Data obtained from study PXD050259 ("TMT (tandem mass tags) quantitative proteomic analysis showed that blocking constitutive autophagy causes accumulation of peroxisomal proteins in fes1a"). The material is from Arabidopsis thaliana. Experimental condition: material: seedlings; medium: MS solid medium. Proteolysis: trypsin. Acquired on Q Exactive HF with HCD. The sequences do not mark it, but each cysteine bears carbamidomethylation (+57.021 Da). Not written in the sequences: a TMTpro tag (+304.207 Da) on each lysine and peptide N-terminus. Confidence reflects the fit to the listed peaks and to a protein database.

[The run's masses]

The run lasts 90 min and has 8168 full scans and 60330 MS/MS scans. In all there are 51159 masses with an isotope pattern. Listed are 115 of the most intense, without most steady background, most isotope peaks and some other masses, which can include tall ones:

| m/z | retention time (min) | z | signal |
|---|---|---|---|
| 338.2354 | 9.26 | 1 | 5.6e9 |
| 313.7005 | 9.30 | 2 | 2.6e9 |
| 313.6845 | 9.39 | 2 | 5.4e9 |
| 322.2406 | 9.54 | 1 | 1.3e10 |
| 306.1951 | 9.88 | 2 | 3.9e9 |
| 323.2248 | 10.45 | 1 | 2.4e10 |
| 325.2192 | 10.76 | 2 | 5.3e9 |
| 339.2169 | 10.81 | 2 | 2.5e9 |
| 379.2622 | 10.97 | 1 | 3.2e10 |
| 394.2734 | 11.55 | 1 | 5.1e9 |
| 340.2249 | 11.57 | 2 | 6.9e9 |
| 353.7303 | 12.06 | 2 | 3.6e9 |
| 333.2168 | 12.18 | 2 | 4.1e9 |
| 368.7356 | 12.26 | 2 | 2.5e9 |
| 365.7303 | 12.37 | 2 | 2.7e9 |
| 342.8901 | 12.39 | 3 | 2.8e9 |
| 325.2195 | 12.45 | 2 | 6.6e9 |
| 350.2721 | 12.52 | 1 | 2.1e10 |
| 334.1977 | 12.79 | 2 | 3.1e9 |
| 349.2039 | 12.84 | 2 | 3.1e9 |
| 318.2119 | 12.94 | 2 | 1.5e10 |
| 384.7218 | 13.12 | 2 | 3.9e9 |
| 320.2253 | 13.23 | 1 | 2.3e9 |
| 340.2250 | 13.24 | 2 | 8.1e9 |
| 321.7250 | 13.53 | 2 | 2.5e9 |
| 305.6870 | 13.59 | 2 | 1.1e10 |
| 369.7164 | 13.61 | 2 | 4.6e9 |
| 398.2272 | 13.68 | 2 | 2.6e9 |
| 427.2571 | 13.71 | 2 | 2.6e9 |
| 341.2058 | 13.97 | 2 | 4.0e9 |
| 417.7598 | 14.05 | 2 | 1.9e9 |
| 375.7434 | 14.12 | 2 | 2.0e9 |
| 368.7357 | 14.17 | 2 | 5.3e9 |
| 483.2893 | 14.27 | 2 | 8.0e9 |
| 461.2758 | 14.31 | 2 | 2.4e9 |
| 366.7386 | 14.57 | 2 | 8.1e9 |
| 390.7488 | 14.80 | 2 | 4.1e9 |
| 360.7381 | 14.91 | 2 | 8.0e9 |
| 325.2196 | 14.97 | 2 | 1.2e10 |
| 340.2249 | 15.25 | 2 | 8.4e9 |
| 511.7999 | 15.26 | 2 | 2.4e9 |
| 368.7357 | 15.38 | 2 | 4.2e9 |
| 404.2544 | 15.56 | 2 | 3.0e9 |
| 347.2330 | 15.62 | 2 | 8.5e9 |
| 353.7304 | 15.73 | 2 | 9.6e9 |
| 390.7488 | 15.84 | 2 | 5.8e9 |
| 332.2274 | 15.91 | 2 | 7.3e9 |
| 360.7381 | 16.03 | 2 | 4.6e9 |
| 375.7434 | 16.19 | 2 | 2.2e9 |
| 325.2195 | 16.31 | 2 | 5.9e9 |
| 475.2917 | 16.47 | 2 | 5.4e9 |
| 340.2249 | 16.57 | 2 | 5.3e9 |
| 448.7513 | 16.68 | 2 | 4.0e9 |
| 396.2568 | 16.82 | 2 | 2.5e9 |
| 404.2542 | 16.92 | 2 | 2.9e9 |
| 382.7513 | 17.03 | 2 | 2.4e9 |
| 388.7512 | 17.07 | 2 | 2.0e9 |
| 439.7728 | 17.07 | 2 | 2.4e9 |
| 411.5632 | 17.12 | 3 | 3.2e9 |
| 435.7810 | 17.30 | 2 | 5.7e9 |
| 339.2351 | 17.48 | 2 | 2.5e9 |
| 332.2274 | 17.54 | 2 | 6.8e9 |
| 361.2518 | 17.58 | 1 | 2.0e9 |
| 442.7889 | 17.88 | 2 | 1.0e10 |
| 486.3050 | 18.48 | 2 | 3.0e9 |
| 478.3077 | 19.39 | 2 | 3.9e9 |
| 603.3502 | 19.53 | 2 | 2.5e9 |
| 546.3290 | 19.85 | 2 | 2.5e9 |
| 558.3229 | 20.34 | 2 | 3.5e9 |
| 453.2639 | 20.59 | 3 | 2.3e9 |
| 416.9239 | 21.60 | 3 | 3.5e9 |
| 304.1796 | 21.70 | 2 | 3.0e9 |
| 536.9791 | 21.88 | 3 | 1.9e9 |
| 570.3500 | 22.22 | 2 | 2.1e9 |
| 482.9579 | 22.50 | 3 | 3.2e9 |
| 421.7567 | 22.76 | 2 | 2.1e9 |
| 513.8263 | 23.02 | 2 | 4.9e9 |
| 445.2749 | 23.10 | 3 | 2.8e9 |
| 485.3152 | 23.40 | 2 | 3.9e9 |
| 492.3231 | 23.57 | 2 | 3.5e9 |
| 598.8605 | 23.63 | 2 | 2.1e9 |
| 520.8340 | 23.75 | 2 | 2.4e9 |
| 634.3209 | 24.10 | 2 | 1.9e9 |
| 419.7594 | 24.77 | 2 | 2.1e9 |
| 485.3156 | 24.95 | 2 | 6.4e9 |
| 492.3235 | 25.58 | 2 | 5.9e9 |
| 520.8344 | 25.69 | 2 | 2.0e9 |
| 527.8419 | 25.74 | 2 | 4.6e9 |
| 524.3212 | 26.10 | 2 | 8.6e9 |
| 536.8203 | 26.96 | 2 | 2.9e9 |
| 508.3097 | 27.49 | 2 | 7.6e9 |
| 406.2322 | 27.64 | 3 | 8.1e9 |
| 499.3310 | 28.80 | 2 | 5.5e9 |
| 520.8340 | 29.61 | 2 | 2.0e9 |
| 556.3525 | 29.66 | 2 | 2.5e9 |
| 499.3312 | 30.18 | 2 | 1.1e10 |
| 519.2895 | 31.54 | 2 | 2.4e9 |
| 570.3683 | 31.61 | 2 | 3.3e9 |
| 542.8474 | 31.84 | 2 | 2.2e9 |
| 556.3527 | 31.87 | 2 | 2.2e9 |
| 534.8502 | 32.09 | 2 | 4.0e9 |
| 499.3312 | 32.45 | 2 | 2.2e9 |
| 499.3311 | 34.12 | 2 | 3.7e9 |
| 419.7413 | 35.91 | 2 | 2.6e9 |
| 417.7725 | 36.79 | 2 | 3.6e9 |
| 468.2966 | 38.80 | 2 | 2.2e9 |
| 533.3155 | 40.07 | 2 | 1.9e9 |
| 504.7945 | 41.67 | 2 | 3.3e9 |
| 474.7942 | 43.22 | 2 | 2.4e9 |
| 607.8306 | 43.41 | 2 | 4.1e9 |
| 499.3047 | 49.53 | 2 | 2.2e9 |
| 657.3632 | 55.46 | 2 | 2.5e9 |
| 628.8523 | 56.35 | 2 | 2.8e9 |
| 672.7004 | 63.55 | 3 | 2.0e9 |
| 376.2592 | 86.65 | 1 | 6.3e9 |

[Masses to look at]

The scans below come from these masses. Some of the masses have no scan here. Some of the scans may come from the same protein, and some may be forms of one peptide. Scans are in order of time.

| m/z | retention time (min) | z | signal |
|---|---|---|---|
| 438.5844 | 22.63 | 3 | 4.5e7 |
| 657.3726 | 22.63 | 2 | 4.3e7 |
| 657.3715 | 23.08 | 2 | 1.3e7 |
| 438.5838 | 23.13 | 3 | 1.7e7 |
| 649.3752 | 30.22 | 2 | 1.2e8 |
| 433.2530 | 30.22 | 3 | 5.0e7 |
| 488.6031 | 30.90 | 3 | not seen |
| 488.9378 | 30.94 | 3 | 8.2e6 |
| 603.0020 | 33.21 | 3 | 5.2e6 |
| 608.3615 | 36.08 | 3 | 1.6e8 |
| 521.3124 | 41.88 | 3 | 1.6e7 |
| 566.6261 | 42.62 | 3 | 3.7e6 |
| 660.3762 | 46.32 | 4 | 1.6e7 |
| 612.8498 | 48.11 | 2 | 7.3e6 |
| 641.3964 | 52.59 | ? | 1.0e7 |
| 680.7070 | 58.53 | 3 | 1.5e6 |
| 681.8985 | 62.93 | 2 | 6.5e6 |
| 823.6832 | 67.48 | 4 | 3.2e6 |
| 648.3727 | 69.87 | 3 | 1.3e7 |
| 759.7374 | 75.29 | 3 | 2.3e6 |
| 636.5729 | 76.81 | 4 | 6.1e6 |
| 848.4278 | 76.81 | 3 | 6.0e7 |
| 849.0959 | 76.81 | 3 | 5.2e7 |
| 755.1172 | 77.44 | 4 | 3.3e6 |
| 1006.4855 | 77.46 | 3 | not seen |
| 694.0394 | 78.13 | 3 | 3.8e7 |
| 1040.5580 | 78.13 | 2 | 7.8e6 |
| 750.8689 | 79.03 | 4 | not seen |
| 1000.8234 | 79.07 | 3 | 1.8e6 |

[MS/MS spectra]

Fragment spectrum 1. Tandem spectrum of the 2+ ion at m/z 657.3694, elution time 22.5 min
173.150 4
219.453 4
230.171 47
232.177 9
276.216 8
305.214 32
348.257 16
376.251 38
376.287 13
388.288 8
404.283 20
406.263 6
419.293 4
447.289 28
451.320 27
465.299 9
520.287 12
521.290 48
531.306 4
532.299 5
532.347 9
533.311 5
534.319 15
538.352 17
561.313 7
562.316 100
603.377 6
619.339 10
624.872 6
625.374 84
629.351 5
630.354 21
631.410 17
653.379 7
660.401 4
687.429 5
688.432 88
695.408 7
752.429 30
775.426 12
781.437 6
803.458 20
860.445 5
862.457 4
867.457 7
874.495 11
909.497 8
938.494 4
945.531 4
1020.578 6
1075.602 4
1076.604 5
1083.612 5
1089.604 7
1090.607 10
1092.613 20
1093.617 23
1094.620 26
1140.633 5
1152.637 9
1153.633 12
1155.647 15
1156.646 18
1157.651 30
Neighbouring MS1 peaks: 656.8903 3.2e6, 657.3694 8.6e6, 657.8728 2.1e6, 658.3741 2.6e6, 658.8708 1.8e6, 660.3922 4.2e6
First choice: AAN(+0.98)GPM(+15.99)K [99%]
Source protein: Glyceraldehyde-3-phosphate dehydrogenase GAPB, chloroplastic (GAPB, P25857)
Peak assignments:
305.214 → whole tag
348.257 → a1+
376.251 → b1+
419.293 → a2+
447.289 → b2+
451.320 → y1+
534.319 → a3+
562.316 → b3+
619.339 → b4+
625.374 → precursor-CH4SO++
631.410 → y3-CH4SO+
688.432 → y4-CH4SO+
695.408 → y3+
752.429 → y4+
803.458 → y5-CH4SO+
867.457 → y5+
874.495 → y6-CH4SO+
938.494 → y6+

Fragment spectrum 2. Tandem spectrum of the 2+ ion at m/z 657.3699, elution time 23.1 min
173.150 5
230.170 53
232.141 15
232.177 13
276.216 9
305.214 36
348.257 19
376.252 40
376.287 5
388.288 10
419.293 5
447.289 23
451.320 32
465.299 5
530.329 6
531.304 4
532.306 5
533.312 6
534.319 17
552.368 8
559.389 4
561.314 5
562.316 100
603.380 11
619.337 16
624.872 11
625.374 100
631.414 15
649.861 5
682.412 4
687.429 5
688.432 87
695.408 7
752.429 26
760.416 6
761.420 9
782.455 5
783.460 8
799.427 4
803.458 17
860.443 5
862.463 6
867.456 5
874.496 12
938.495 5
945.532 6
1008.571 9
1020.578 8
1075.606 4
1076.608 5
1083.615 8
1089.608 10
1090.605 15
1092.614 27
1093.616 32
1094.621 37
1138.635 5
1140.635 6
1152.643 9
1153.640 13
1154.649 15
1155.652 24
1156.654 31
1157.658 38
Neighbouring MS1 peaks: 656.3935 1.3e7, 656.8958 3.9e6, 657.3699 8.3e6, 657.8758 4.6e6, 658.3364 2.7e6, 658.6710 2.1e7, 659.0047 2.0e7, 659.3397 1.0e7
The same precursor as scan 1. The peaks in common include scan 1's b2+, b3+, b4+, y1+, y3+, y4+, y5+ and y6+.
First choice: AAN(+0.98)GPM(+15.99)K [99%]
Source protein: Glyceraldehyde-3-phosphate dehydrogenase GAPB, chloroplastic (GAPB, P25857)
Peak assignments:
305.214 → whole tag
348.257 → a1+
376.252 → b1+
419.293 → a2+
447.289 → b2+
451.320 → y1+
534.319 → a3+
562.316 → b3+
619.337 → b4+
625.374 → precursor-CH4SO++
631.414 → y3-CH4SO+
688.432 → y4-CH4SO+
695.408 → y3+
752.429 → y4+
799.427 → b6-CH4SO+
803.458 → y5-CH4SO+
867.456 → y5+
874.496 → y6-CH4SO+
938.495 → y6+

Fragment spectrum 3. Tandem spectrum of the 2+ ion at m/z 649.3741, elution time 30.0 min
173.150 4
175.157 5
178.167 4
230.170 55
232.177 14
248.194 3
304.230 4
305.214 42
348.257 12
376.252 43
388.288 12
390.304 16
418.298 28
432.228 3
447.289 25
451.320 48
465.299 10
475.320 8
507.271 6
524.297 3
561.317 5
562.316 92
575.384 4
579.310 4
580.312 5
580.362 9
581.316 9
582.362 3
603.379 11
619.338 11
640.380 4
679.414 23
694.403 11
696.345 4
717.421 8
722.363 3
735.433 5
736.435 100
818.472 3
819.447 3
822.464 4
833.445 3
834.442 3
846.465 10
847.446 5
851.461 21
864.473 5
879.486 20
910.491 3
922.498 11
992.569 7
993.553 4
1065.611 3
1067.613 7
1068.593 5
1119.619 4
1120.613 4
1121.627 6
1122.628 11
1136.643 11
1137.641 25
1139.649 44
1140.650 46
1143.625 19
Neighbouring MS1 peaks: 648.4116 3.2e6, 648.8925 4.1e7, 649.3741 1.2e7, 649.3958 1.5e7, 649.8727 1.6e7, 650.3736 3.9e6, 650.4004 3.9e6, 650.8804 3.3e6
Compared with scan 1, this peptide measures about 15.99 Da lighter. Recurring here: that scan's b1+, b2+, b3+, b4+ and y1+. Shifted by that mass: that scan's y3+ to 679.414, y4+ to 736.435, y5+ to 851.461, y6+ to 922.498.
First choice: AAN(+0.98)GPMK [99%]
Source protein: Glyceraldehyde-3-phosphate dehydrogenase GAPB, chloroplastic (GAPB, P25857)
Peak assignments:
305.214 → whole tag
348.257 → a1+
376.252 → b1+
447.289 → b2+
451.320 → y1+
562.316 → b3+
582.362 → y2+
619.338 → b4+
679.414 → y3+
736.435 → y4+
834.442 → y5-NH3+
851.461 → y5+
922.498 → y6+

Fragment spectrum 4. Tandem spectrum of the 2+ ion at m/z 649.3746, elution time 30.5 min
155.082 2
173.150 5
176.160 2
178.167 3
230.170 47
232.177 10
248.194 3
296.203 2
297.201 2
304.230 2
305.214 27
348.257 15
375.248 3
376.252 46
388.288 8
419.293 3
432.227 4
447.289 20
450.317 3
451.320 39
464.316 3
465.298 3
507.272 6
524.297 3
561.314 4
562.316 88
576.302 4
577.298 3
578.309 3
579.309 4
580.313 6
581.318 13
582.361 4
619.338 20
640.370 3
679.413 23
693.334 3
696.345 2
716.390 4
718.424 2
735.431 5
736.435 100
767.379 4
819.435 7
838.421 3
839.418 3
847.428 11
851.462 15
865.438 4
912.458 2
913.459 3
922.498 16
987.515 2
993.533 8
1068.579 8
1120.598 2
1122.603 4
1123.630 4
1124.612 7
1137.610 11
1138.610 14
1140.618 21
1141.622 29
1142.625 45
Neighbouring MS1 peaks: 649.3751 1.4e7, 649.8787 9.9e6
Same precursor as scan 3. The peaks in common include scan 3's b3+, b4+, y1+, y2+, y3+, y4+, y5+ and y6+.
First choice: AAN(+0.98)GPMK [99%]
Source protein: Glyceraldehyde-3-phosphate dehydrogenase GAPB, chloroplastic (GAPB, P25857)
Peak assignments:
155.082 → internal-GP
305.214 → whole tag
348.257 → a1+
376.252 → b1+
419.293 → a2+
447.289 → b2+
451.320 → y1+
562.316 → b3+
582.361 → y2+
619.338 → b4+
640.370 → precursor-H2O++
679.413 → y3+
716.390 → b5+
718.424 → y4-H2O+
736.435 → y4+
819.435 → a6+
847.428 → b6+
851.462 → y5+
922.498 → y6+

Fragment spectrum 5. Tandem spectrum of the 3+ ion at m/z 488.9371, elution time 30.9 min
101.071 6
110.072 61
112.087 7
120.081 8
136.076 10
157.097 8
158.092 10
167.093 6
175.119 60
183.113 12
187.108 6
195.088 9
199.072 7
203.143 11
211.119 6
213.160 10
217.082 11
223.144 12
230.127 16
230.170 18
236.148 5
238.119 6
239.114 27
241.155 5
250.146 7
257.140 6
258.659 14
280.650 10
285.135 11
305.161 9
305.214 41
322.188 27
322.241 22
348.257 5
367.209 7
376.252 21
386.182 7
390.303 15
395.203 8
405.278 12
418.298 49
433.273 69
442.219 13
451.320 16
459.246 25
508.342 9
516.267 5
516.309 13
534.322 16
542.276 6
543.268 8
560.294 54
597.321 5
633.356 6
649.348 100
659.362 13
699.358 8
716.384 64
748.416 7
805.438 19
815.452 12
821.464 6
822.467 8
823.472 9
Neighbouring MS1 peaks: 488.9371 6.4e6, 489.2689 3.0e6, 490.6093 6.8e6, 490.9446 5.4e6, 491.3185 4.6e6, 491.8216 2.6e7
First choice: QTDVGVTHFR as its M+1 isotope [99%]
Source protein: Pre-mRNA-processing-splicing factor 8A (PRP8A, Q9SSD2)
Peak assignments:
101.071 → imm Q
110.072 → imm H
112.087 → imm R-NH3
120.081 → imm F
157.097 → internal-VG
158.092 → y1-NH3+
175.119 → y1+
199.072 → internal-TD-H2O
211.119 → internal-TH-CO
217.082 → internal-TD
230.127 → y3++
239.114 → internal-TH
257.140 → internal-HF-CO
280.650 → y4++
285.135 → internal-HF
305.161 → y2-NH3+
305.214 → whole tag
322.188 → y2+
386.182 → internal-THF
395.203 → internal-GVTH
405.278 → a1+
433.273 → b1+
442.219 → y3-NH3+
459.246 → y3+
516.267 → y9++
516.309 → b2-H2O+
534.322 → b2+
543.268 → y4-NH3+
560.294 → y4+
649.348 → b3+
659.362 → y5+
699.358 → y6-NH3+
716.384 → y6+
748.416 → b4+
805.438 → b5+
815.452 → y7+

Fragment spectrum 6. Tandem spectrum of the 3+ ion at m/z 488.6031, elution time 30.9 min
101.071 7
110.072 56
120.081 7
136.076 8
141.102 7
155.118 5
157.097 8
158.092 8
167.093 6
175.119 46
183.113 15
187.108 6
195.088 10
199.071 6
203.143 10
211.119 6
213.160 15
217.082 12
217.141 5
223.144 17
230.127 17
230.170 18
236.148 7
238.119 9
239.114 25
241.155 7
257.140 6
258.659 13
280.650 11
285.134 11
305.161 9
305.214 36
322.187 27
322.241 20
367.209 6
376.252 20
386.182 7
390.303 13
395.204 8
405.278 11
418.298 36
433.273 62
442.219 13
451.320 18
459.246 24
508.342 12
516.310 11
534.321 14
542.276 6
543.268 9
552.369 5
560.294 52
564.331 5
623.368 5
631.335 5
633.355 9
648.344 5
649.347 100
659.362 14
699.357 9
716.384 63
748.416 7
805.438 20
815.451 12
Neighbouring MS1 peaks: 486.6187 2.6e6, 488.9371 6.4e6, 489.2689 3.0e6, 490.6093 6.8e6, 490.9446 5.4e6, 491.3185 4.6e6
First choice: QTDVGVTHFR [99%]
Source protein: Pre-mRNA-processing-splicing factor 8A (PRP8A, Q9SSD2)
Peak assignments:
101.071 → imm Q
110.072 → imm H
120.081 → imm F
157.097 → internal-VG
158.092 → y1-NH3+
175.119 → y1+
199.071 → internal-TD-H2O
211.119 → internal-TH-CO
217.082 → internal-TD
230.127 → y3++
239.114 → internal-TH
257.140 → internal-HF-CO
280.650 → y4++
285.134 → internal-HF
305.161 → y2-NH3+
305.214 → whole tag
322.187 → y2+
386.182 → internal-THF
395.204 → internal-GVTH
405.278 → a1+
433.273 → b1+
442.219 → y3-NH3+
459.246 → y3+
516.310 → b2-H2O+
534.321 → b2+
543.268 → y4-NH3+
560.294 → y4+
631.335 → b3-H2O+
649.347 → b3+
659.362 → y5+
699.357 → y6-NH3+
716.384 → y6+
748.416 → b4+
805.438 → b5+
815.451 → y7+

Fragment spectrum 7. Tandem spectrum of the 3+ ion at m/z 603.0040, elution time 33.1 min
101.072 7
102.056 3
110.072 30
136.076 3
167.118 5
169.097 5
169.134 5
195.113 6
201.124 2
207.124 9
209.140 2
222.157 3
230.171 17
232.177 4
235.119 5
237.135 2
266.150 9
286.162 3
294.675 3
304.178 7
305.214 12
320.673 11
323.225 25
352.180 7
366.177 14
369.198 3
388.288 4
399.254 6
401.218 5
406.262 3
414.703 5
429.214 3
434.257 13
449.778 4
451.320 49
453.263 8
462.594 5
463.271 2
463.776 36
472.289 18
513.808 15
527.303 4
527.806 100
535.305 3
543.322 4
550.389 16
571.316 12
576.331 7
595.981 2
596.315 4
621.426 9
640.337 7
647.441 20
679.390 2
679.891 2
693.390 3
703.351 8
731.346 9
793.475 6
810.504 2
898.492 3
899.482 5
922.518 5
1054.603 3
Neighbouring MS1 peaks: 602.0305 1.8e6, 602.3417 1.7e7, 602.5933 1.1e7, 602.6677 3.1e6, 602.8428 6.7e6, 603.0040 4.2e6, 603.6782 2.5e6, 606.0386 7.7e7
First choice: EHCPPAYPVK as its M+1 isotope [99%]
Source protein: Pre-mRNA-processing-splicing factor 8A (PRP8A, Q9SSD2) (or a close relative)
Peak assignments:
102.056 → imm E
110.072 → imm H
136.076 → imm Y
266.150 → internal-PPA
286.162 → b2++
305.214 → whole tag
366.177 → b3++
406.262 → a1+
414.703 → b4++
429.214 → internal-PPAY
434.257 → b1+
451.320 → y1+
543.322 → a2+
550.389 → y2+
571.316 → b2+
647.441 → y3+
703.351 → a3+
731.346 → b3+
793.475 → y4-NH3+
810.504 → y4+

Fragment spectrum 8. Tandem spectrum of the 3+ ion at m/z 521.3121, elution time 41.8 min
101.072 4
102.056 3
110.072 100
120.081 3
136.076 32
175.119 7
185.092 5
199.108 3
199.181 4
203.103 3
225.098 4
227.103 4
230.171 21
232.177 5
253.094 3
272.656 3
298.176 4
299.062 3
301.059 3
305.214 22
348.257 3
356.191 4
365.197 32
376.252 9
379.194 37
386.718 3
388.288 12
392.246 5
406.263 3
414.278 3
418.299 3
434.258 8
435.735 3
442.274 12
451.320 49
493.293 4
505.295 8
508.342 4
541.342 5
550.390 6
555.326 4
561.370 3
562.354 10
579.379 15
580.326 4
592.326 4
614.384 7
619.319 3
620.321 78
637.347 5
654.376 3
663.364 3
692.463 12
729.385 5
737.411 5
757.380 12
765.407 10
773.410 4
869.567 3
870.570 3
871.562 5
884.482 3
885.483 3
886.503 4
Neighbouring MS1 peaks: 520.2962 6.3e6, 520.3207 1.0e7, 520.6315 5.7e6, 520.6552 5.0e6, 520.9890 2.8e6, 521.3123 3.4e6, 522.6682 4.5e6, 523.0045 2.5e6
First choice: AEDHLLQK [99%]
Source protein: hypothetical protein (AT9943_LOCUS11747, A0A7G2EPN5)
Peak assignments:
101.072 → imm Q
102.056 → imm E
110.072 → imm H
225.098 → internal-DH-CO
253.094 → internal-DH
305.214 → whole tag
348.257 → a1+
376.252 → b1+
379.194 → b4++
435.735 → b5++
451.320 → y1+
505.295 → b2+
561.370 → y2-H2O+
562.354 → y2-NH3+
579.379 → y2+
592.326 → a3+
620.321 → b3+
692.463 → y3+
729.385 → a4+
757.380 → b4+

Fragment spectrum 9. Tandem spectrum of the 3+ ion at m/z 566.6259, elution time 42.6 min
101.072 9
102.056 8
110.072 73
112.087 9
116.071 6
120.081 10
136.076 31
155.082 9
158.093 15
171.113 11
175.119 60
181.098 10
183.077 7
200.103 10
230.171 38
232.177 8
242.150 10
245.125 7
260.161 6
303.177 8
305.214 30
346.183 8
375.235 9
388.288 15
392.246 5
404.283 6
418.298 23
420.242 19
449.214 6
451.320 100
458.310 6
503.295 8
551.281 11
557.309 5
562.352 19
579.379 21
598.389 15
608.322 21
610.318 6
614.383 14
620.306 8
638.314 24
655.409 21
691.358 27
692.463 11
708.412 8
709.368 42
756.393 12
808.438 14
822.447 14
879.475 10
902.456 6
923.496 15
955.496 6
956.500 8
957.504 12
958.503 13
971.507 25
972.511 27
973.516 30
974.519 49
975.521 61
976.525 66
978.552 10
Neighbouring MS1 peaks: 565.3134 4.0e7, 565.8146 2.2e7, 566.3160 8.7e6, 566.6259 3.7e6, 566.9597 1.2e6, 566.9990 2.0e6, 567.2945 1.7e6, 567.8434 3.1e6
First choice: DMSHTNSYGLIR [99%]
Source protein: Pre-mRNA-processing-splicing factor 8A (PRP8A, Q9SSD2)
Peak assignments:
110.072 → imm H
112.087 → imm R-NH3
136.076 → imm Y
158.093 → y1-NH3+
175.119 → y1+
305.214 → whole tag
392.246 → a1+
420.242 → b1+
458.310 → y4+
551.281 → b2+
610.318 → a3+
620.306 → b3-H2O+
638.314 → b3+
822.447 → y7+
923.496 → y8+
Looks chimeric with: SSETVAQLQK, charge 3, m/z 567.00; its peaks: y1+ 451.320, y2+ 579.379, b3+ 608.322, y3+ 692.463, b4+ 709.368, b5+ 808.438, b6+ 879.475

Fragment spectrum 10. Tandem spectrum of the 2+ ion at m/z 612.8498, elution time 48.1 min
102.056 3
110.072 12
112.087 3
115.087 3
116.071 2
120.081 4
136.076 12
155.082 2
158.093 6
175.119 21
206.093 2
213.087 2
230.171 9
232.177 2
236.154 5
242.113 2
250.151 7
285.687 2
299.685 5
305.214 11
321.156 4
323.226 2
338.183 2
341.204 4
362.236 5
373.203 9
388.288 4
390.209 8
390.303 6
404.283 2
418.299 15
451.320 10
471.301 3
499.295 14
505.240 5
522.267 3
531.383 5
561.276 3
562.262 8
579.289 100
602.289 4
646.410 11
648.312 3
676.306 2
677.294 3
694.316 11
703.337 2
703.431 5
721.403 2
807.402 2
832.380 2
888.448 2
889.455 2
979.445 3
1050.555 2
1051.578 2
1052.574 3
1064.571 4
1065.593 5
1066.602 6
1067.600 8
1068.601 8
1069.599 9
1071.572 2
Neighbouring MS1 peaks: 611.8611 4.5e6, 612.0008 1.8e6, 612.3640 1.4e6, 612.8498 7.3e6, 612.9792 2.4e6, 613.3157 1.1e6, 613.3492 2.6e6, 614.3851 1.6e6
First choice: LIN(+0.98)GPSYR [99%]
Source protein: Pre-mRNA-processing-splicing factor 8A (PRP8A, Q9SSD2)
Peak assignments:
112.087 → imm R-NH3
136.076 → imm Y
155.082 → internal-GP
158.093 → y1-NH3+
175.119 → y1+
242.113 → internal-GPS
305.214 → whole tag
321.156 → y2-NH3+
338.183 → y2+
390.303 → a1+
418.299 → b1+
505.240 → y4-NH3+
522.267 → y4+
531.383 → b2+
561.276 → y5-H2O+
562.262 → y5-NH3+
579.289 → y5+
646.410 → b3+
676.306 → y6-H2O+
677.294 → y6-NH3+
694.316 → y6+
703.431 → b4+
807.402 → y7+

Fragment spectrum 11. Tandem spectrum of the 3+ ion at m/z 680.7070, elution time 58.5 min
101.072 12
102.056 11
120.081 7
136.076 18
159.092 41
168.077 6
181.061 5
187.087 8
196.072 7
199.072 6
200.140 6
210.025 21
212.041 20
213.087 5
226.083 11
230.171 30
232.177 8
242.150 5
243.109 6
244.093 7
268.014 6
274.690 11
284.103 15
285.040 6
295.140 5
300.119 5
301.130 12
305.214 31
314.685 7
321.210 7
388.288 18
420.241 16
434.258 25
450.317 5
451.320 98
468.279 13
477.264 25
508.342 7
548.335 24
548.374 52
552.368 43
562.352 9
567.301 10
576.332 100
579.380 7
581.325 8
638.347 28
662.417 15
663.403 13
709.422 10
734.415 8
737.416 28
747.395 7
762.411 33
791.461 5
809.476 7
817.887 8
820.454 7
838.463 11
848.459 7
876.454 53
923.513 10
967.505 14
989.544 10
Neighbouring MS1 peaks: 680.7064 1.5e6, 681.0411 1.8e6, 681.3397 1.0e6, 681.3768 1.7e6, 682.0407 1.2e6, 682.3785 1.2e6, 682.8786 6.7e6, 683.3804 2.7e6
First choice: DGVWNLQNEQTK [99%]
Source protein: Pre-mRNA-processing-splicing factor 8A (PRP8A, Q9SSD2) (or a close relative)
Peak assignments:
101.072 → imm Q
102.056 → imm E
159.092 → imm W
226.083 → internal-NE-H2O
242.150 → internal-LQ
243.109 → internal-QN
244.093 → internal-NE
301.130 → internal-WN
305.214 → whole tag
420.241 → b1+
451.320 → y1+
477.264 → b2+
548.335 → a3+
552.368 → y2+
576.332 → b3+
662.417 → y3-H2O+
663.403 → y3-NH3+
734.415 → a4+
762.411 → b4+
791.461 → y4-H2O+
809.476 → y4+
848.459 → a5+
876.454 → b5+
923.513 → y5+
989.544 → b6+

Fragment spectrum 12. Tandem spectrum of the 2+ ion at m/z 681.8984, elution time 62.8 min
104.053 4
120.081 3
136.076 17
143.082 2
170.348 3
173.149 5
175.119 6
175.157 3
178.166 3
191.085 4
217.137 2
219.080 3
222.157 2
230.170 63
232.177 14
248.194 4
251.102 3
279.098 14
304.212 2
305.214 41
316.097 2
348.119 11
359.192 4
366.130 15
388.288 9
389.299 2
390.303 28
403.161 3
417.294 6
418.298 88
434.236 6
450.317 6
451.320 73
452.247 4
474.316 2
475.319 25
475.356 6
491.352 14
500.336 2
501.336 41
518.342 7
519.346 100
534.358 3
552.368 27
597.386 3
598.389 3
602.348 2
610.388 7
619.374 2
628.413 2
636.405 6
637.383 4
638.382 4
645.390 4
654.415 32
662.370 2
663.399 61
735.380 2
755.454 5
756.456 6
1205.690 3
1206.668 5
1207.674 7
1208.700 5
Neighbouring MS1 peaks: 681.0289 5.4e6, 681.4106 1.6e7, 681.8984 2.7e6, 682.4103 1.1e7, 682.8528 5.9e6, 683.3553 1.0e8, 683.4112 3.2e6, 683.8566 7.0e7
First choice: TAEEVAALVR [45%]
Source protein: Pre-mRNA-processing-splicing factor 8A (PRP8A, Q9SSD2) (or a close relative), if the peptide is right
Peak assignments:
175.119 → y1+
305.214 → whole tag
628.413 → y6+
735.380 → b4+

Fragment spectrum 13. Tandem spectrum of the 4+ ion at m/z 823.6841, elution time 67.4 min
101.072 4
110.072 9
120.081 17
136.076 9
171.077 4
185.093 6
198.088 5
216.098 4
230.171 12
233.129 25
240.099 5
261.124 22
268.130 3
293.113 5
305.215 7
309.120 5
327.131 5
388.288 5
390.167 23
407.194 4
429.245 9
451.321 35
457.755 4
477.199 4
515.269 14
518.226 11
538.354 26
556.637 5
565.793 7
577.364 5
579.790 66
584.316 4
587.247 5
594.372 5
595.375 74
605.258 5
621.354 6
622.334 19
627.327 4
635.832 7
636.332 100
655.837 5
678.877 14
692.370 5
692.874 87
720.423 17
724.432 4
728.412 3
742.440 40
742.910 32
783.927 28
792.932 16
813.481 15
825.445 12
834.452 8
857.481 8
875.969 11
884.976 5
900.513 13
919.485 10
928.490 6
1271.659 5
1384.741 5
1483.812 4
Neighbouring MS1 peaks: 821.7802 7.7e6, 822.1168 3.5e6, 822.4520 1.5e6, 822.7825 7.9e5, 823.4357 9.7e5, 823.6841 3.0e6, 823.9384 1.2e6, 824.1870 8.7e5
First choice: TTNVHGDELIVTTTSPYEQSAFGSK as its M+1 isotope [98%]
Source protein: Pre-mRNA-processing-splicing factor 8A (PRP8A, Q9SSD2)
Peak assignments:
101.072 → imm Q
110.072 → imm H
120.081 → imm F
136.076 → imm Y
185.093 → internal-SP
198.088 → internal-TN-H2O
216.098 → internal-TN
233.129 → internal-PY-CO
261.124 → internal-PY
293.113 → internal-YE
305.215 → whole tag
390.167 → internal-PYE
429.245 → b5++
451.321 → y1+
457.755 → b6++
477.199 → internal-SPYE
515.269 → b7++
518.226 → internal-PYEQ
538.354 → y2+
577.364 → y3-H2O+
579.790 → b8++
595.375 → y3+
605.258 → internal-PYEQS
621.354 → b3+
627.327 → b9-H2O++
636.332 → b9++
692.874 → b10++
720.423 → b4+
724.432 → y4-H2O+
742.440 → y4+
783.927 → b12-H2O++
792.932 → b12++
813.481 → y5+
834.452 → b13-H2O++
857.481 → b5+
884.976 → b14-H2O++
900.513 → y6+
928.490 → b15-H2O++
1271.659 → b9+
1384.741 → b10+
1483.812 → b11+

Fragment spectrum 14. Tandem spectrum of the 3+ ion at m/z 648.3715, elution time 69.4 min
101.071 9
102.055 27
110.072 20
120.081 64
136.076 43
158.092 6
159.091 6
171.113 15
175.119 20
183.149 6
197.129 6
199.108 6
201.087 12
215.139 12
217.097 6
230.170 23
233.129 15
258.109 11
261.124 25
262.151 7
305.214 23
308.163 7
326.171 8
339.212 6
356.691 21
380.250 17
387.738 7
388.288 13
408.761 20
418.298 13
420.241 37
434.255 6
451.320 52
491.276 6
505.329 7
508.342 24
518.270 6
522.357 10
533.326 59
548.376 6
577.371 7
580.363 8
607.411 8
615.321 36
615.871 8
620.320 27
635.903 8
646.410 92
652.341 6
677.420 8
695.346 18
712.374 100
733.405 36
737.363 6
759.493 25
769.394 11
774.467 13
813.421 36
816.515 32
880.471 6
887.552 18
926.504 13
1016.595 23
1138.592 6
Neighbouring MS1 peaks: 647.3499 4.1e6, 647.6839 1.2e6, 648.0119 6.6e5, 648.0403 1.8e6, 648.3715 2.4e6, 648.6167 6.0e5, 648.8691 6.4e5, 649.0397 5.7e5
First choice: DIILGAEITPPSQQR as its M+1 isotope [99%]
Source protein: Pre-mRNA-processing-splicing factor 8A (PRP8A, Q9SSD2) (or a close relative)
Peak assignments:
101.071 → imm Q
102.055 → imm E
158.092 → y1-NH3+
171.113 → internal-LG
175.119 → y1+
197.129 → internal-IT-H2O
199.108 → internal-TP
201.087 → internal-AE
215.139 → internal-IT
258.109 → internal-GAE
305.214 → whole tag
308.163 → y5++
356.691 → y6++
420.241 → b1+
505.329 → a2+
518.270 → y4+
533.326 → b2+
615.321 → y5+
646.410 → b3+
695.346 → y6-NH3+
712.374 → y6+
759.493 → b4+
813.421 → y7+
816.515 → b5+
887.552 → b6+
926.504 → y8+
1016.595 → b7+

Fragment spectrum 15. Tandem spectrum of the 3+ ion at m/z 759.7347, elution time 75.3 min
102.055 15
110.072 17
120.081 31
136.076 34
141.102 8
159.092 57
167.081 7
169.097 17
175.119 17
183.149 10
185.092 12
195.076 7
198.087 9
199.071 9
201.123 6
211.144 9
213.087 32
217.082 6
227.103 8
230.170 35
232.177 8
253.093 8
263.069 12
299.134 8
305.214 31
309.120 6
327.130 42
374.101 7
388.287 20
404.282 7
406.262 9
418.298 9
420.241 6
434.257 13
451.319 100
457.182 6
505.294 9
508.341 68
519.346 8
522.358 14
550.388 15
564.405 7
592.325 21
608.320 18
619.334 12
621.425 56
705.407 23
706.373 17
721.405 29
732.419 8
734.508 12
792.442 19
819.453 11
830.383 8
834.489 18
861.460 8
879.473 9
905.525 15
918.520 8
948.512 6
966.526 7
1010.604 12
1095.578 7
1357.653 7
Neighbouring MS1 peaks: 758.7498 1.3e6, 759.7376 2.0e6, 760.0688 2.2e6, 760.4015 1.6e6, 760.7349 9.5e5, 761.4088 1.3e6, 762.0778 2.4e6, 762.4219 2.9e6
First choice: EASLSSSEM(+15.99)DWILGK [98%]
Source protein: Catalytic/ hydrolase (At2g35440, Q682E0)
Peak assignments:
102.055 → imm E
159.092 → imm W
305.214 → whole tag
406.262 → a1+
434.257 → b1+
451.319 → y1+
505.294 → b2+
508.341 → y2+
592.325 → b3+
621.425 → y3+
705.407 → b4+
734.508 → y4+
792.442 → b5+
861.460 → b6-H2O+
879.473 → b6+

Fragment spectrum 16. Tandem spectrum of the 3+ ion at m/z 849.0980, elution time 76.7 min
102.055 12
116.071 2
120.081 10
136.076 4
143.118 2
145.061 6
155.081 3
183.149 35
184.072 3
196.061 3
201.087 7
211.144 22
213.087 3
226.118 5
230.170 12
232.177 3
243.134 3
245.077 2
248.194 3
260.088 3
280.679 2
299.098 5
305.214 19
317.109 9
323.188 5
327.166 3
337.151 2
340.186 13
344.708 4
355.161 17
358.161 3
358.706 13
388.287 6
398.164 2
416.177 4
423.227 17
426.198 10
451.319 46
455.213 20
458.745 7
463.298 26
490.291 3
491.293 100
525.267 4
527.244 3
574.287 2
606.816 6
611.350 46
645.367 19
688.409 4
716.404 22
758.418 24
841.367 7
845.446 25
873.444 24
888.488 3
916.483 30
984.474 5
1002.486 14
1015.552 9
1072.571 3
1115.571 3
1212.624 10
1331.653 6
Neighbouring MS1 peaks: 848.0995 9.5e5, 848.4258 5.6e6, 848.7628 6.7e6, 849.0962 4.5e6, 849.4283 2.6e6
First choice: WPGAEAVGSGDPLEDFCK as its M+2 isotope [99%]
Source protein: Glyceraldehyde-3-phosphate dehydrogenase GAPB, chloroplastic (GAPB, P25857)
Peak assignments:
102.055 → imm E
120.081 → imm F
145.061 → internal-GS
155.081 → internal-PG
183.149 → internal-PL-CO
201.087 → internal-AE
211.144 → internal-PL
213.087 → internal-DP
226.118 → internal-PGA
243.134 → internal-LE
245.077 → internal-ED
260.088 → internal-SGD
305.214 → whole tag
317.109 → internal-GSGD
340.186 → internal-PLE
355.161 → internal-PGAE
358.161 → internal-LED
426.198 → internal-PGAEA
451.319 → y1+
455.213 → internal-DPLE
463.298 → a1+
491.293 → b1+
525.267 → internal-PGAEAV
606.816 → y7++
611.350 → y2+
645.367 → b3+
688.409 → a4+
716.404 → b4+
758.418 → y3+
845.446 → b5+
873.444 → y4+
888.488 → a6+
916.483 → b6+
984.474 → y5-H2O+
1002.486 → y5+
1015.552 → b7+
1072.571 → b8+
1115.571 → y6+
1212.624 → y7+
1331.653 → b11+

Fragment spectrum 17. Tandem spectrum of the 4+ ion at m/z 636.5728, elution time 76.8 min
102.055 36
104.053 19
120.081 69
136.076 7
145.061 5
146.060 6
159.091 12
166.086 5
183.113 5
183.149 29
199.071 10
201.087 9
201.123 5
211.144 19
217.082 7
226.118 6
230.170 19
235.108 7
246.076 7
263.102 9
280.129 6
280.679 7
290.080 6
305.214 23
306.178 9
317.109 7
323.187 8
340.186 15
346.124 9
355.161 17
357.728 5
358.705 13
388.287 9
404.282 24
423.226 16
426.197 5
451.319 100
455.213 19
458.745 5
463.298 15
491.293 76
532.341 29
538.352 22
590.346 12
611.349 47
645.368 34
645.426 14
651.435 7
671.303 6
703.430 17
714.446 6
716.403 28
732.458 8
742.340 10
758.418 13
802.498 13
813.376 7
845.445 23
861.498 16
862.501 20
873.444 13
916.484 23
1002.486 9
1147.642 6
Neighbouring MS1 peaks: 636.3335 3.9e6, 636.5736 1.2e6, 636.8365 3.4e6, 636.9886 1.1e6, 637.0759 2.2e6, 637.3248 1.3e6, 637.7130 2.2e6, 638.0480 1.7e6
First choice: WPGAEAVGSGDPLEDFCK [99%]
Source protein: Glyceraldehyde-3-phosphate dehydrogenase GAPB, chloroplastic (GAPB, P25857)
Peak assignments:
102.055 → imm E
120.081 → imm F
145.061 → internal-GS
159.091 → imm W
183.149 → internal-PL-CO
201.087 → internal-AE
211.144 → internal-PL
226.118 → internal-PGA
235.108 → internal-DF-CO
263.102 → internal-DF
305.214 → whole tag
306.178 → y2++
317.109 → internal-GSGD
340.186 → internal-PLE
355.161 → internal-PGAE
426.197 → internal-PGAEA
451.319 → y1+
455.213 → internal-DPLE
463.298 → a1+
491.293 → b1+
611.349 → y2+
645.368 → b3+
716.403 → b4+
758.418 → y3+
845.445 → b5+
873.444 → y4+
916.484 → b6+
1002.486 → y5+

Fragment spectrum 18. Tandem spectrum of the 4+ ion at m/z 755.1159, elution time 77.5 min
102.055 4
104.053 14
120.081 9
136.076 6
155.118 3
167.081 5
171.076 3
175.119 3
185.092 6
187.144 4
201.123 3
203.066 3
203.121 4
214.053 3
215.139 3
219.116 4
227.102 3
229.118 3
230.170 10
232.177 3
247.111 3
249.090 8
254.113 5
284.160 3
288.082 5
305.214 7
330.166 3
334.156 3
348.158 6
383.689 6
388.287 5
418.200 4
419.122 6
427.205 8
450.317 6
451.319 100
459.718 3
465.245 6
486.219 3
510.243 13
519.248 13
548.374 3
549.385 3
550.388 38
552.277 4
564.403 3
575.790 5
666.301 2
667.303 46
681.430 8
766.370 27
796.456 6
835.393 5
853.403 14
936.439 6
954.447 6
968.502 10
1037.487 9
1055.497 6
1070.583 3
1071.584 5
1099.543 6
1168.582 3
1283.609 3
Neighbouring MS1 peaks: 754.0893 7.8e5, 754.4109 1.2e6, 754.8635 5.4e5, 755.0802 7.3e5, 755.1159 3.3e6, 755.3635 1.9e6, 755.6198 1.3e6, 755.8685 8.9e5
First choice: CSDVSTTIDSSLTM(+15.99)VMGDDMVK as its M+1 isotope [95%] or CSDVSTTIDSSLTMVM(+15.99)GDDMVK as its M+1 isotope [5%]
The doubt is over which residue is modified.
Source protein: Glyceraldehyde-3-phosphate dehydrogenase GAPB, chloroplastic (GAPB, P25857)
Peak assignments, assuming the first:
104.053 → imm M
187.144 → internal-TI-CO
201.123 → internal-SL
203.066 → internal-SD
215.139 → internal-TI
219.116 → internal-M(+15.99)V-CO
229.118 → internal-ID
247.111 → internal-M(+15.99)V
249.090 → internal-TM(+15.99)
288.082 → internal-GDD
305.214 → whole tag
330.166 → internal-TID
348.158 → internal-TM(+15.99)V
419.122 → internal-MGDD
451.319 → y1+
465.245 → b1+
550.388 → y2+
552.277 → b2+
667.303 → b3+
681.430 → y3+
766.370 → b4+
796.456 → y4+
835.393 → b5-H2O+
853.403 → b5+
936.439 → b6-H2O+
954.447 → b6+
968.502 → y6+
1037.487 → b7-H2O+
1055.497 → b7+
1099.543 → y7+
1168.582 → b8+
1283.609 → b9+

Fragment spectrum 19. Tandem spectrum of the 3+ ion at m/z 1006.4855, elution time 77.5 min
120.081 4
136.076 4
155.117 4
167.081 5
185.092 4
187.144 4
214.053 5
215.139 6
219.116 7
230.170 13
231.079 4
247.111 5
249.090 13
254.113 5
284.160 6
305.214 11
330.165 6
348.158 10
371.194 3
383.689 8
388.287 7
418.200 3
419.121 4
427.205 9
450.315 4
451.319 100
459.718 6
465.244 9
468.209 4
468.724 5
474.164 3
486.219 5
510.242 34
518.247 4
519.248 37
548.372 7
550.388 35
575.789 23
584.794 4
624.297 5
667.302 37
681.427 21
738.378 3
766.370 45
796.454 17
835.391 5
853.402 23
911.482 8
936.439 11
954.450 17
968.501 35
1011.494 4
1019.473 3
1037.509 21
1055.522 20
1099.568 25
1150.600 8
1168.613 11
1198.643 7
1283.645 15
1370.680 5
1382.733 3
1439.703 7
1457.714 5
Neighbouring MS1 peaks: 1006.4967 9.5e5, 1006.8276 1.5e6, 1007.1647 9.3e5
First choice: CSDVSTTIDSSLTM(+15.99)VMGDDMVK as its M+1 isotope [55%] or CSDVSTTIDSSLTMVM(+15.99)GDDMVK as its M+1 isotope [40%]
The doubt is over which residue is modified.
Source protein: Glyceraldehyde-3-phosphate dehydrogenase GAPB, chloroplastic (GAPB, P25857)
Peak assignments, assuming the first:
187.144 → internal-TI-CO
215.139 → internal-TI
219.116 → internal-M(+15.99)V-CO
231.079 → internal-TM(+15.99)-H2O
247.111 → internal-M(+15.99)V
249.090 → internal-TM(+15.99)
305.214 → whole tag
330.165 → internal-TID
348.158 → internal-TM(+15.99)V
419.121 → internal-MGDD
451.319 → y1+
465.244 → b1+
550.388 → y2+
667.302 → b3+
681.427 → y3+
738.378 → a4+
766.370 → b4+
796.454 → y4+
835.391 → b5-H2O+
853.402 → b5+
911.482 → y5+
936.439 → b6-H2O+
954.450 → b6+
968.501 → y6+

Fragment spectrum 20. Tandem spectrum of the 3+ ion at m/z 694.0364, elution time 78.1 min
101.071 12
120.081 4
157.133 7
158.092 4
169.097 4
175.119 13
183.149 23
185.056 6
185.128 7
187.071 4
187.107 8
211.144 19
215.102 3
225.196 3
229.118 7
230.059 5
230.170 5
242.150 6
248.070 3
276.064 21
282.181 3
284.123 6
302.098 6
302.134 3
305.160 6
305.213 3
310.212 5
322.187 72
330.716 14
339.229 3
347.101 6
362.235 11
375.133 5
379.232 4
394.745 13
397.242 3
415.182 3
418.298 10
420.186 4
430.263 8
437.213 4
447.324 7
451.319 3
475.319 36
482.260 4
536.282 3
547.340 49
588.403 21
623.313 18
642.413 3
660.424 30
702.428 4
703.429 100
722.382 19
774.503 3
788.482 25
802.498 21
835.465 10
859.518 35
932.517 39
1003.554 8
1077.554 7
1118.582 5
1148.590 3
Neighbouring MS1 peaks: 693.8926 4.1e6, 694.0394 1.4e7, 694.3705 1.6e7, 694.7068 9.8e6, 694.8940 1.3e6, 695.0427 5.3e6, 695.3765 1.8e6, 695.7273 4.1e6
First choice: GILDVCDAPLVSVDFR [90%]
Source protein: Glyceraldehyde-3-phosphate dehydrogenase GAPB, chloroplastic (GAPB, P25857)
Peak assignments:
120.081 → imm F
158.092 → y1-NH3+
169.097 → internal-AP
175.119 → y1+
183.149 → internal-PL-CO
187.071 → internal-DA
187.107 → internal-VS
211.144 → internal-PL
215.102 → internal-DV
229.118 → internal-LD
248.070 → internal-CD-CO
276.064 → internal-CD
282.181 → internal-APL
284.123 → internal-DAP
302.134 → internal-SVD
305.160 → y2-NH3+
305.213 → whole tag
310.212 → internal-PLV
322.187 → y2+
347.101 → internal-CDA
362.235 → b1+
375.133 → internal-DVC
397.242 → internal-PLVS
420.186 → y3-NH3+
437.213 → y3+
447.324 → a2+
475.319 → b2+
536.282 → y4+
588.403 → b3+
623.313 → y5+
703.429 → b4+
722.382 → y6+
774.503 → a5+
802.498 → b5+
835.465 → y7+
932.517 → y8+
1003.554 → y9+
1077.554 → b7+
1118.582 → y10+
1148.590 → b8+

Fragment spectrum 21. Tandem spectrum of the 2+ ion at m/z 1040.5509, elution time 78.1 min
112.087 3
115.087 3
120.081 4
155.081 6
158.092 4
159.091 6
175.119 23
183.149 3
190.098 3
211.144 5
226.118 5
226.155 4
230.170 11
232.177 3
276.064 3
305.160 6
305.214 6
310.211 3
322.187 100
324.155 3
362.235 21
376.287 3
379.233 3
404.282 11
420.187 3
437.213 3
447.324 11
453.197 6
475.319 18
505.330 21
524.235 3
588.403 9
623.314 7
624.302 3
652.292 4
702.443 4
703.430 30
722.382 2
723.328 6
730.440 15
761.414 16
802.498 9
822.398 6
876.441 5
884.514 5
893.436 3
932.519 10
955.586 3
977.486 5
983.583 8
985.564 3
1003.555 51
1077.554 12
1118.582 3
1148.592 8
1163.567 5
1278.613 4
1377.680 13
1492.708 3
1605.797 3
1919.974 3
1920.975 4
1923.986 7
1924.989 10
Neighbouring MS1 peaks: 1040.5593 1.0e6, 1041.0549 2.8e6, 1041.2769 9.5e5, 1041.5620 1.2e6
The same neutral mass as scan 20, in a different charge state and at about the same time. Shared peaks include scan 20's y1+, y2+, y3+, y5+, y6+, y8+, y9+ and y10+.
First choice: GILDVCDAPLVSVDFR [90%]
Source protein: Glyceraldehyde-3-phosphate dehydrogenase GAPB, chloroplastic (GAPB, P25857)
Peak assignments:
112.087 → imm R-NH3
120.081 → imm F
158.092 → y1-NH3+
175.119 → y1+
183.149 → internal-PL-CO
211.144 → internal-PL
276.064 → internal-CD
305.160 → y2-NH3+
305.214 → whole tag
310.211 → internal-PLV
322.187 → y2+
362.235 → b1+
420.187 → y3-NH3+
437.213 → y3+
447.324 → a2+
475.319 → b2+
588.403 → b3+
623.314 → y5+
703.430 → b4+
722.382 → y6+
802.498 → b5+
932.519 → y8+
1003.555 → y9+
1077.554 → b7+
1118.582 → y10+
1148.592 → b8+
1278.613 → y11+
1377.680 → y12+
1492.708 → y13+
1605.797 → y14+

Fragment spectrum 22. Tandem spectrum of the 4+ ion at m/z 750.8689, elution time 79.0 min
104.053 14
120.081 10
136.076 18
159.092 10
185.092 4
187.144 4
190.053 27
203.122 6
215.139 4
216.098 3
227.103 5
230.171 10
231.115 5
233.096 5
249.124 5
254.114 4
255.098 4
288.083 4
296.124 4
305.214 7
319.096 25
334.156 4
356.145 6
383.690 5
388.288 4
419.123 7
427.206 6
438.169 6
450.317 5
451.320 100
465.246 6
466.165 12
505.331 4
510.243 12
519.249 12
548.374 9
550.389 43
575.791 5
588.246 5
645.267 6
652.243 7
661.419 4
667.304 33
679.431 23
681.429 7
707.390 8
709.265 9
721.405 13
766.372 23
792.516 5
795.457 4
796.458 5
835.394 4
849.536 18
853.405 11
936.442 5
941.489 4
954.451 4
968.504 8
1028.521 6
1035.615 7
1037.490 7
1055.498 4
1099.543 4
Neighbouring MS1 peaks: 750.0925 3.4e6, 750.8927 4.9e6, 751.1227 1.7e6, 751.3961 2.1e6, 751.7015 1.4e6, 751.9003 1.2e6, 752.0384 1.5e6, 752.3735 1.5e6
First choice: CSDVSTTIDSSLTMVMGDDMVK [99%]
Source protein: Glyceraldehyde-3-phosphate dehydrogenase GAPB, chloroplastic (GAPB, P25857)
Peak assignments:
104.053 → imm M
187.144 → internal-TI-CO
203.122 → internal-MV-CO
215.139 → internal-TI
231.115 → internal-MV
233.096 → internal-TM
288.083 → internal-GDD
305.214 → whole tag
419.123 → internal-MGDD
451.320 → y1+
465.246 → b1+
550.389 → y2+
667.304 → b3+
681.429 → y3+
766.372 → b4+
796.458 → y4+
835.394 → b5-H2O+
853.405 → b5+
936.442 → b6-H2O+
954.451 → b6+
968.504 → y6+
1037.490 → b7-H2O+
1055.498 → b7+
1099.543 → y7+

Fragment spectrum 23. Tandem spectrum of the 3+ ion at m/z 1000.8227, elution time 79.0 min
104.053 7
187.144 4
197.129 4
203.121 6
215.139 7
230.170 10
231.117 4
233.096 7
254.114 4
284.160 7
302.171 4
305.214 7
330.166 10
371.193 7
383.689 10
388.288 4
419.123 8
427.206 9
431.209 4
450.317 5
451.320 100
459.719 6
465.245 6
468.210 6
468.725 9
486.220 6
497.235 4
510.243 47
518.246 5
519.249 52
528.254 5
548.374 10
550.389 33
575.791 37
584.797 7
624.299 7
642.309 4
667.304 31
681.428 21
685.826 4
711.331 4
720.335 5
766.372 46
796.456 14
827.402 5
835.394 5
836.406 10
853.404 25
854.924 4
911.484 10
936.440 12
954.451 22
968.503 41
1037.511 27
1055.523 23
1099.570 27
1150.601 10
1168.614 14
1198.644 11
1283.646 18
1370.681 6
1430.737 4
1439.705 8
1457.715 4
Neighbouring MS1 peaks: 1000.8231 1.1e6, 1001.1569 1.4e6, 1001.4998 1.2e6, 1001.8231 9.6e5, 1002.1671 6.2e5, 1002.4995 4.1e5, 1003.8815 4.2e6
The same neutral mass as scan 22, at another charge and at about the same time. Shared peaks include that scan's b4+, b5+, b6+, y1+, y2+, y3+, y4+ and y6+.
First choice: CSDVSTTIDSSLTMVMGDDMVK [99%]
Source protein: Glyceraldehyde-3-phosphate dehydrogenase GAPB, chloroplastic (GAPB, P25857)
Peak assignments:
104.053 → imm M
187.144 → internal-TI-CO
197.129 → internal-TI-H2O
203.121 → internal-MV-CO
215.139 → internal-TI
231.117 → internal-MV
233.096 → internal-TM
284.160 → internal-SLT-H2O
302.171 → internal-SLT
305.214 → whole tag
330.166 → internal-TID
419.123 → internal-MGDD
451.320 → y1+
465.245 → b1+
550.389 → y2+
667.304 → b3+
681.428 → y3+
766.372 → b4+
796.456 → y4+
835.394 → b5-H2O+
853.404 → b5+
911.484 → y5+
936.440 → b6-H2O+
954.451 → b6+
968.503 → y6+

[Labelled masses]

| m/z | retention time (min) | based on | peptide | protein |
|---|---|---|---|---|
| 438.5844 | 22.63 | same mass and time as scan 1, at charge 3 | AAN(+0.98)GPM(+15.99)K | GAPB |
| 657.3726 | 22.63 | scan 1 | AAN(+0.98)GPM(+15.99)K | GAPB |
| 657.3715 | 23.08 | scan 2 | AAN(+0.98)GPM(+15.99)K | GAPB |
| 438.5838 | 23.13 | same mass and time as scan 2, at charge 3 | AAN(+0.98)GPM(+15.99)K | GAPB |
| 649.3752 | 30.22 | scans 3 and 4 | AAN(+0.98)GPMK | GAPB |
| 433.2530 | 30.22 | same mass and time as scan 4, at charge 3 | AAN(+0.98)GPMK | GAPB |
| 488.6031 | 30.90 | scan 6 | QTDVGVTHFR | PRP8A |
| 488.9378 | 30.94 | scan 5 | QTDVGVTHFR as its M+1 isotope | PRP8A |
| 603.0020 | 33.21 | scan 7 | EHCPPAYPVK as its M+1 isotope | PRP8A (or a close relative) |
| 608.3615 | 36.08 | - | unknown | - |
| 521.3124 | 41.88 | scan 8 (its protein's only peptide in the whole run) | AEDHLLQK | hypothetical protein (A0A7G2EPN5) (rests on one peptide) |
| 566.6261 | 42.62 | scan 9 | DMSHTNSYGLIR | PRP8A |
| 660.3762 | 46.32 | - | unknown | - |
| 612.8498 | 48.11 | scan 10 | LIN(+0.98)GPSYR | PRP8A |
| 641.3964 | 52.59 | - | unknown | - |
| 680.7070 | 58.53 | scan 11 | DGVWNLQNEQTK | PRP8A (or a close relative) |
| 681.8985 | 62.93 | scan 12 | TAEEVAALVR (only a guess) | PRP8A (or a close relative), if the peptide is right |
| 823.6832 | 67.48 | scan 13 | TTNVHGDELIVTTTSPYEQSAFGSK as its M+1 isotope | PRP8A |
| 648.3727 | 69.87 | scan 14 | DIILGAEITPPSQQR as its M+1 isotope | PRP8A (or a close relative) |
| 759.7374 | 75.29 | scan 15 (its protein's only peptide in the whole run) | EASLSSSEM(+15.99)DWILGK | Catalytic/ hydrolase (Q682E0) (rests on one peptide) |
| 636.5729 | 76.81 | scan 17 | WPGAEAVGSGDPLEDFCK | GAPB |
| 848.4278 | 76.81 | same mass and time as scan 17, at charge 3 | WPGAEAVGSGDPLEDFCK | GAPB |
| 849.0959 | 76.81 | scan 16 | WPGAEAVGSGDPLEDFCK as its M+2 isotope | GAPB |
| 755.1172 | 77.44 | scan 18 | CSDVSTTIDSSLTM(+15.99)VMGDDMVK as its M+1 isotope (site uncertain) | GAPB |
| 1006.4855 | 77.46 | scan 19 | CSDVSTTIDSSLTM(+15.99)VMGDDMVK as its M+1 isotope (site uncertain) | GAPB |
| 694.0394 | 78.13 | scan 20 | GILDVCDAPLVSVDFR | GAPB |
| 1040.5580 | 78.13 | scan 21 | GILDVCDAPLVSVDFR | GAPB |
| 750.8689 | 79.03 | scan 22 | CSDVSTTIDSSLTMVMGDDMVK | GAPB |
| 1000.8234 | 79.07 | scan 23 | CSDVSTTIDSSLTMVMGDDMVK | GAPB |

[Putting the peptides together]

- Scans 1, 2, 3, 4, 16, 17, 18, 19, 20, 21, 22 and 23: 4 peptides of Glyceraldehyde-3-phosphate dehydrogenase GAPB, chloroplastic (GAPB, P25857). These scans cover residues 348-392 and 418-435 of its 447 residues.
- Scans 5, 6, 7, 9, 10, 11, 13 and 14: 7 peptides of Pre-mRNA-processing-splicing factor 8A (PRP8A, Q9SSD2). These scans cover residues 242-249, 456-465, 1044-1055, 1235-1246, 1369-1378, 2033-2047 and 2070-2094 of its 2359 residues. 3 of the peptides could also come from a close relative. Scan 12 may belong here too.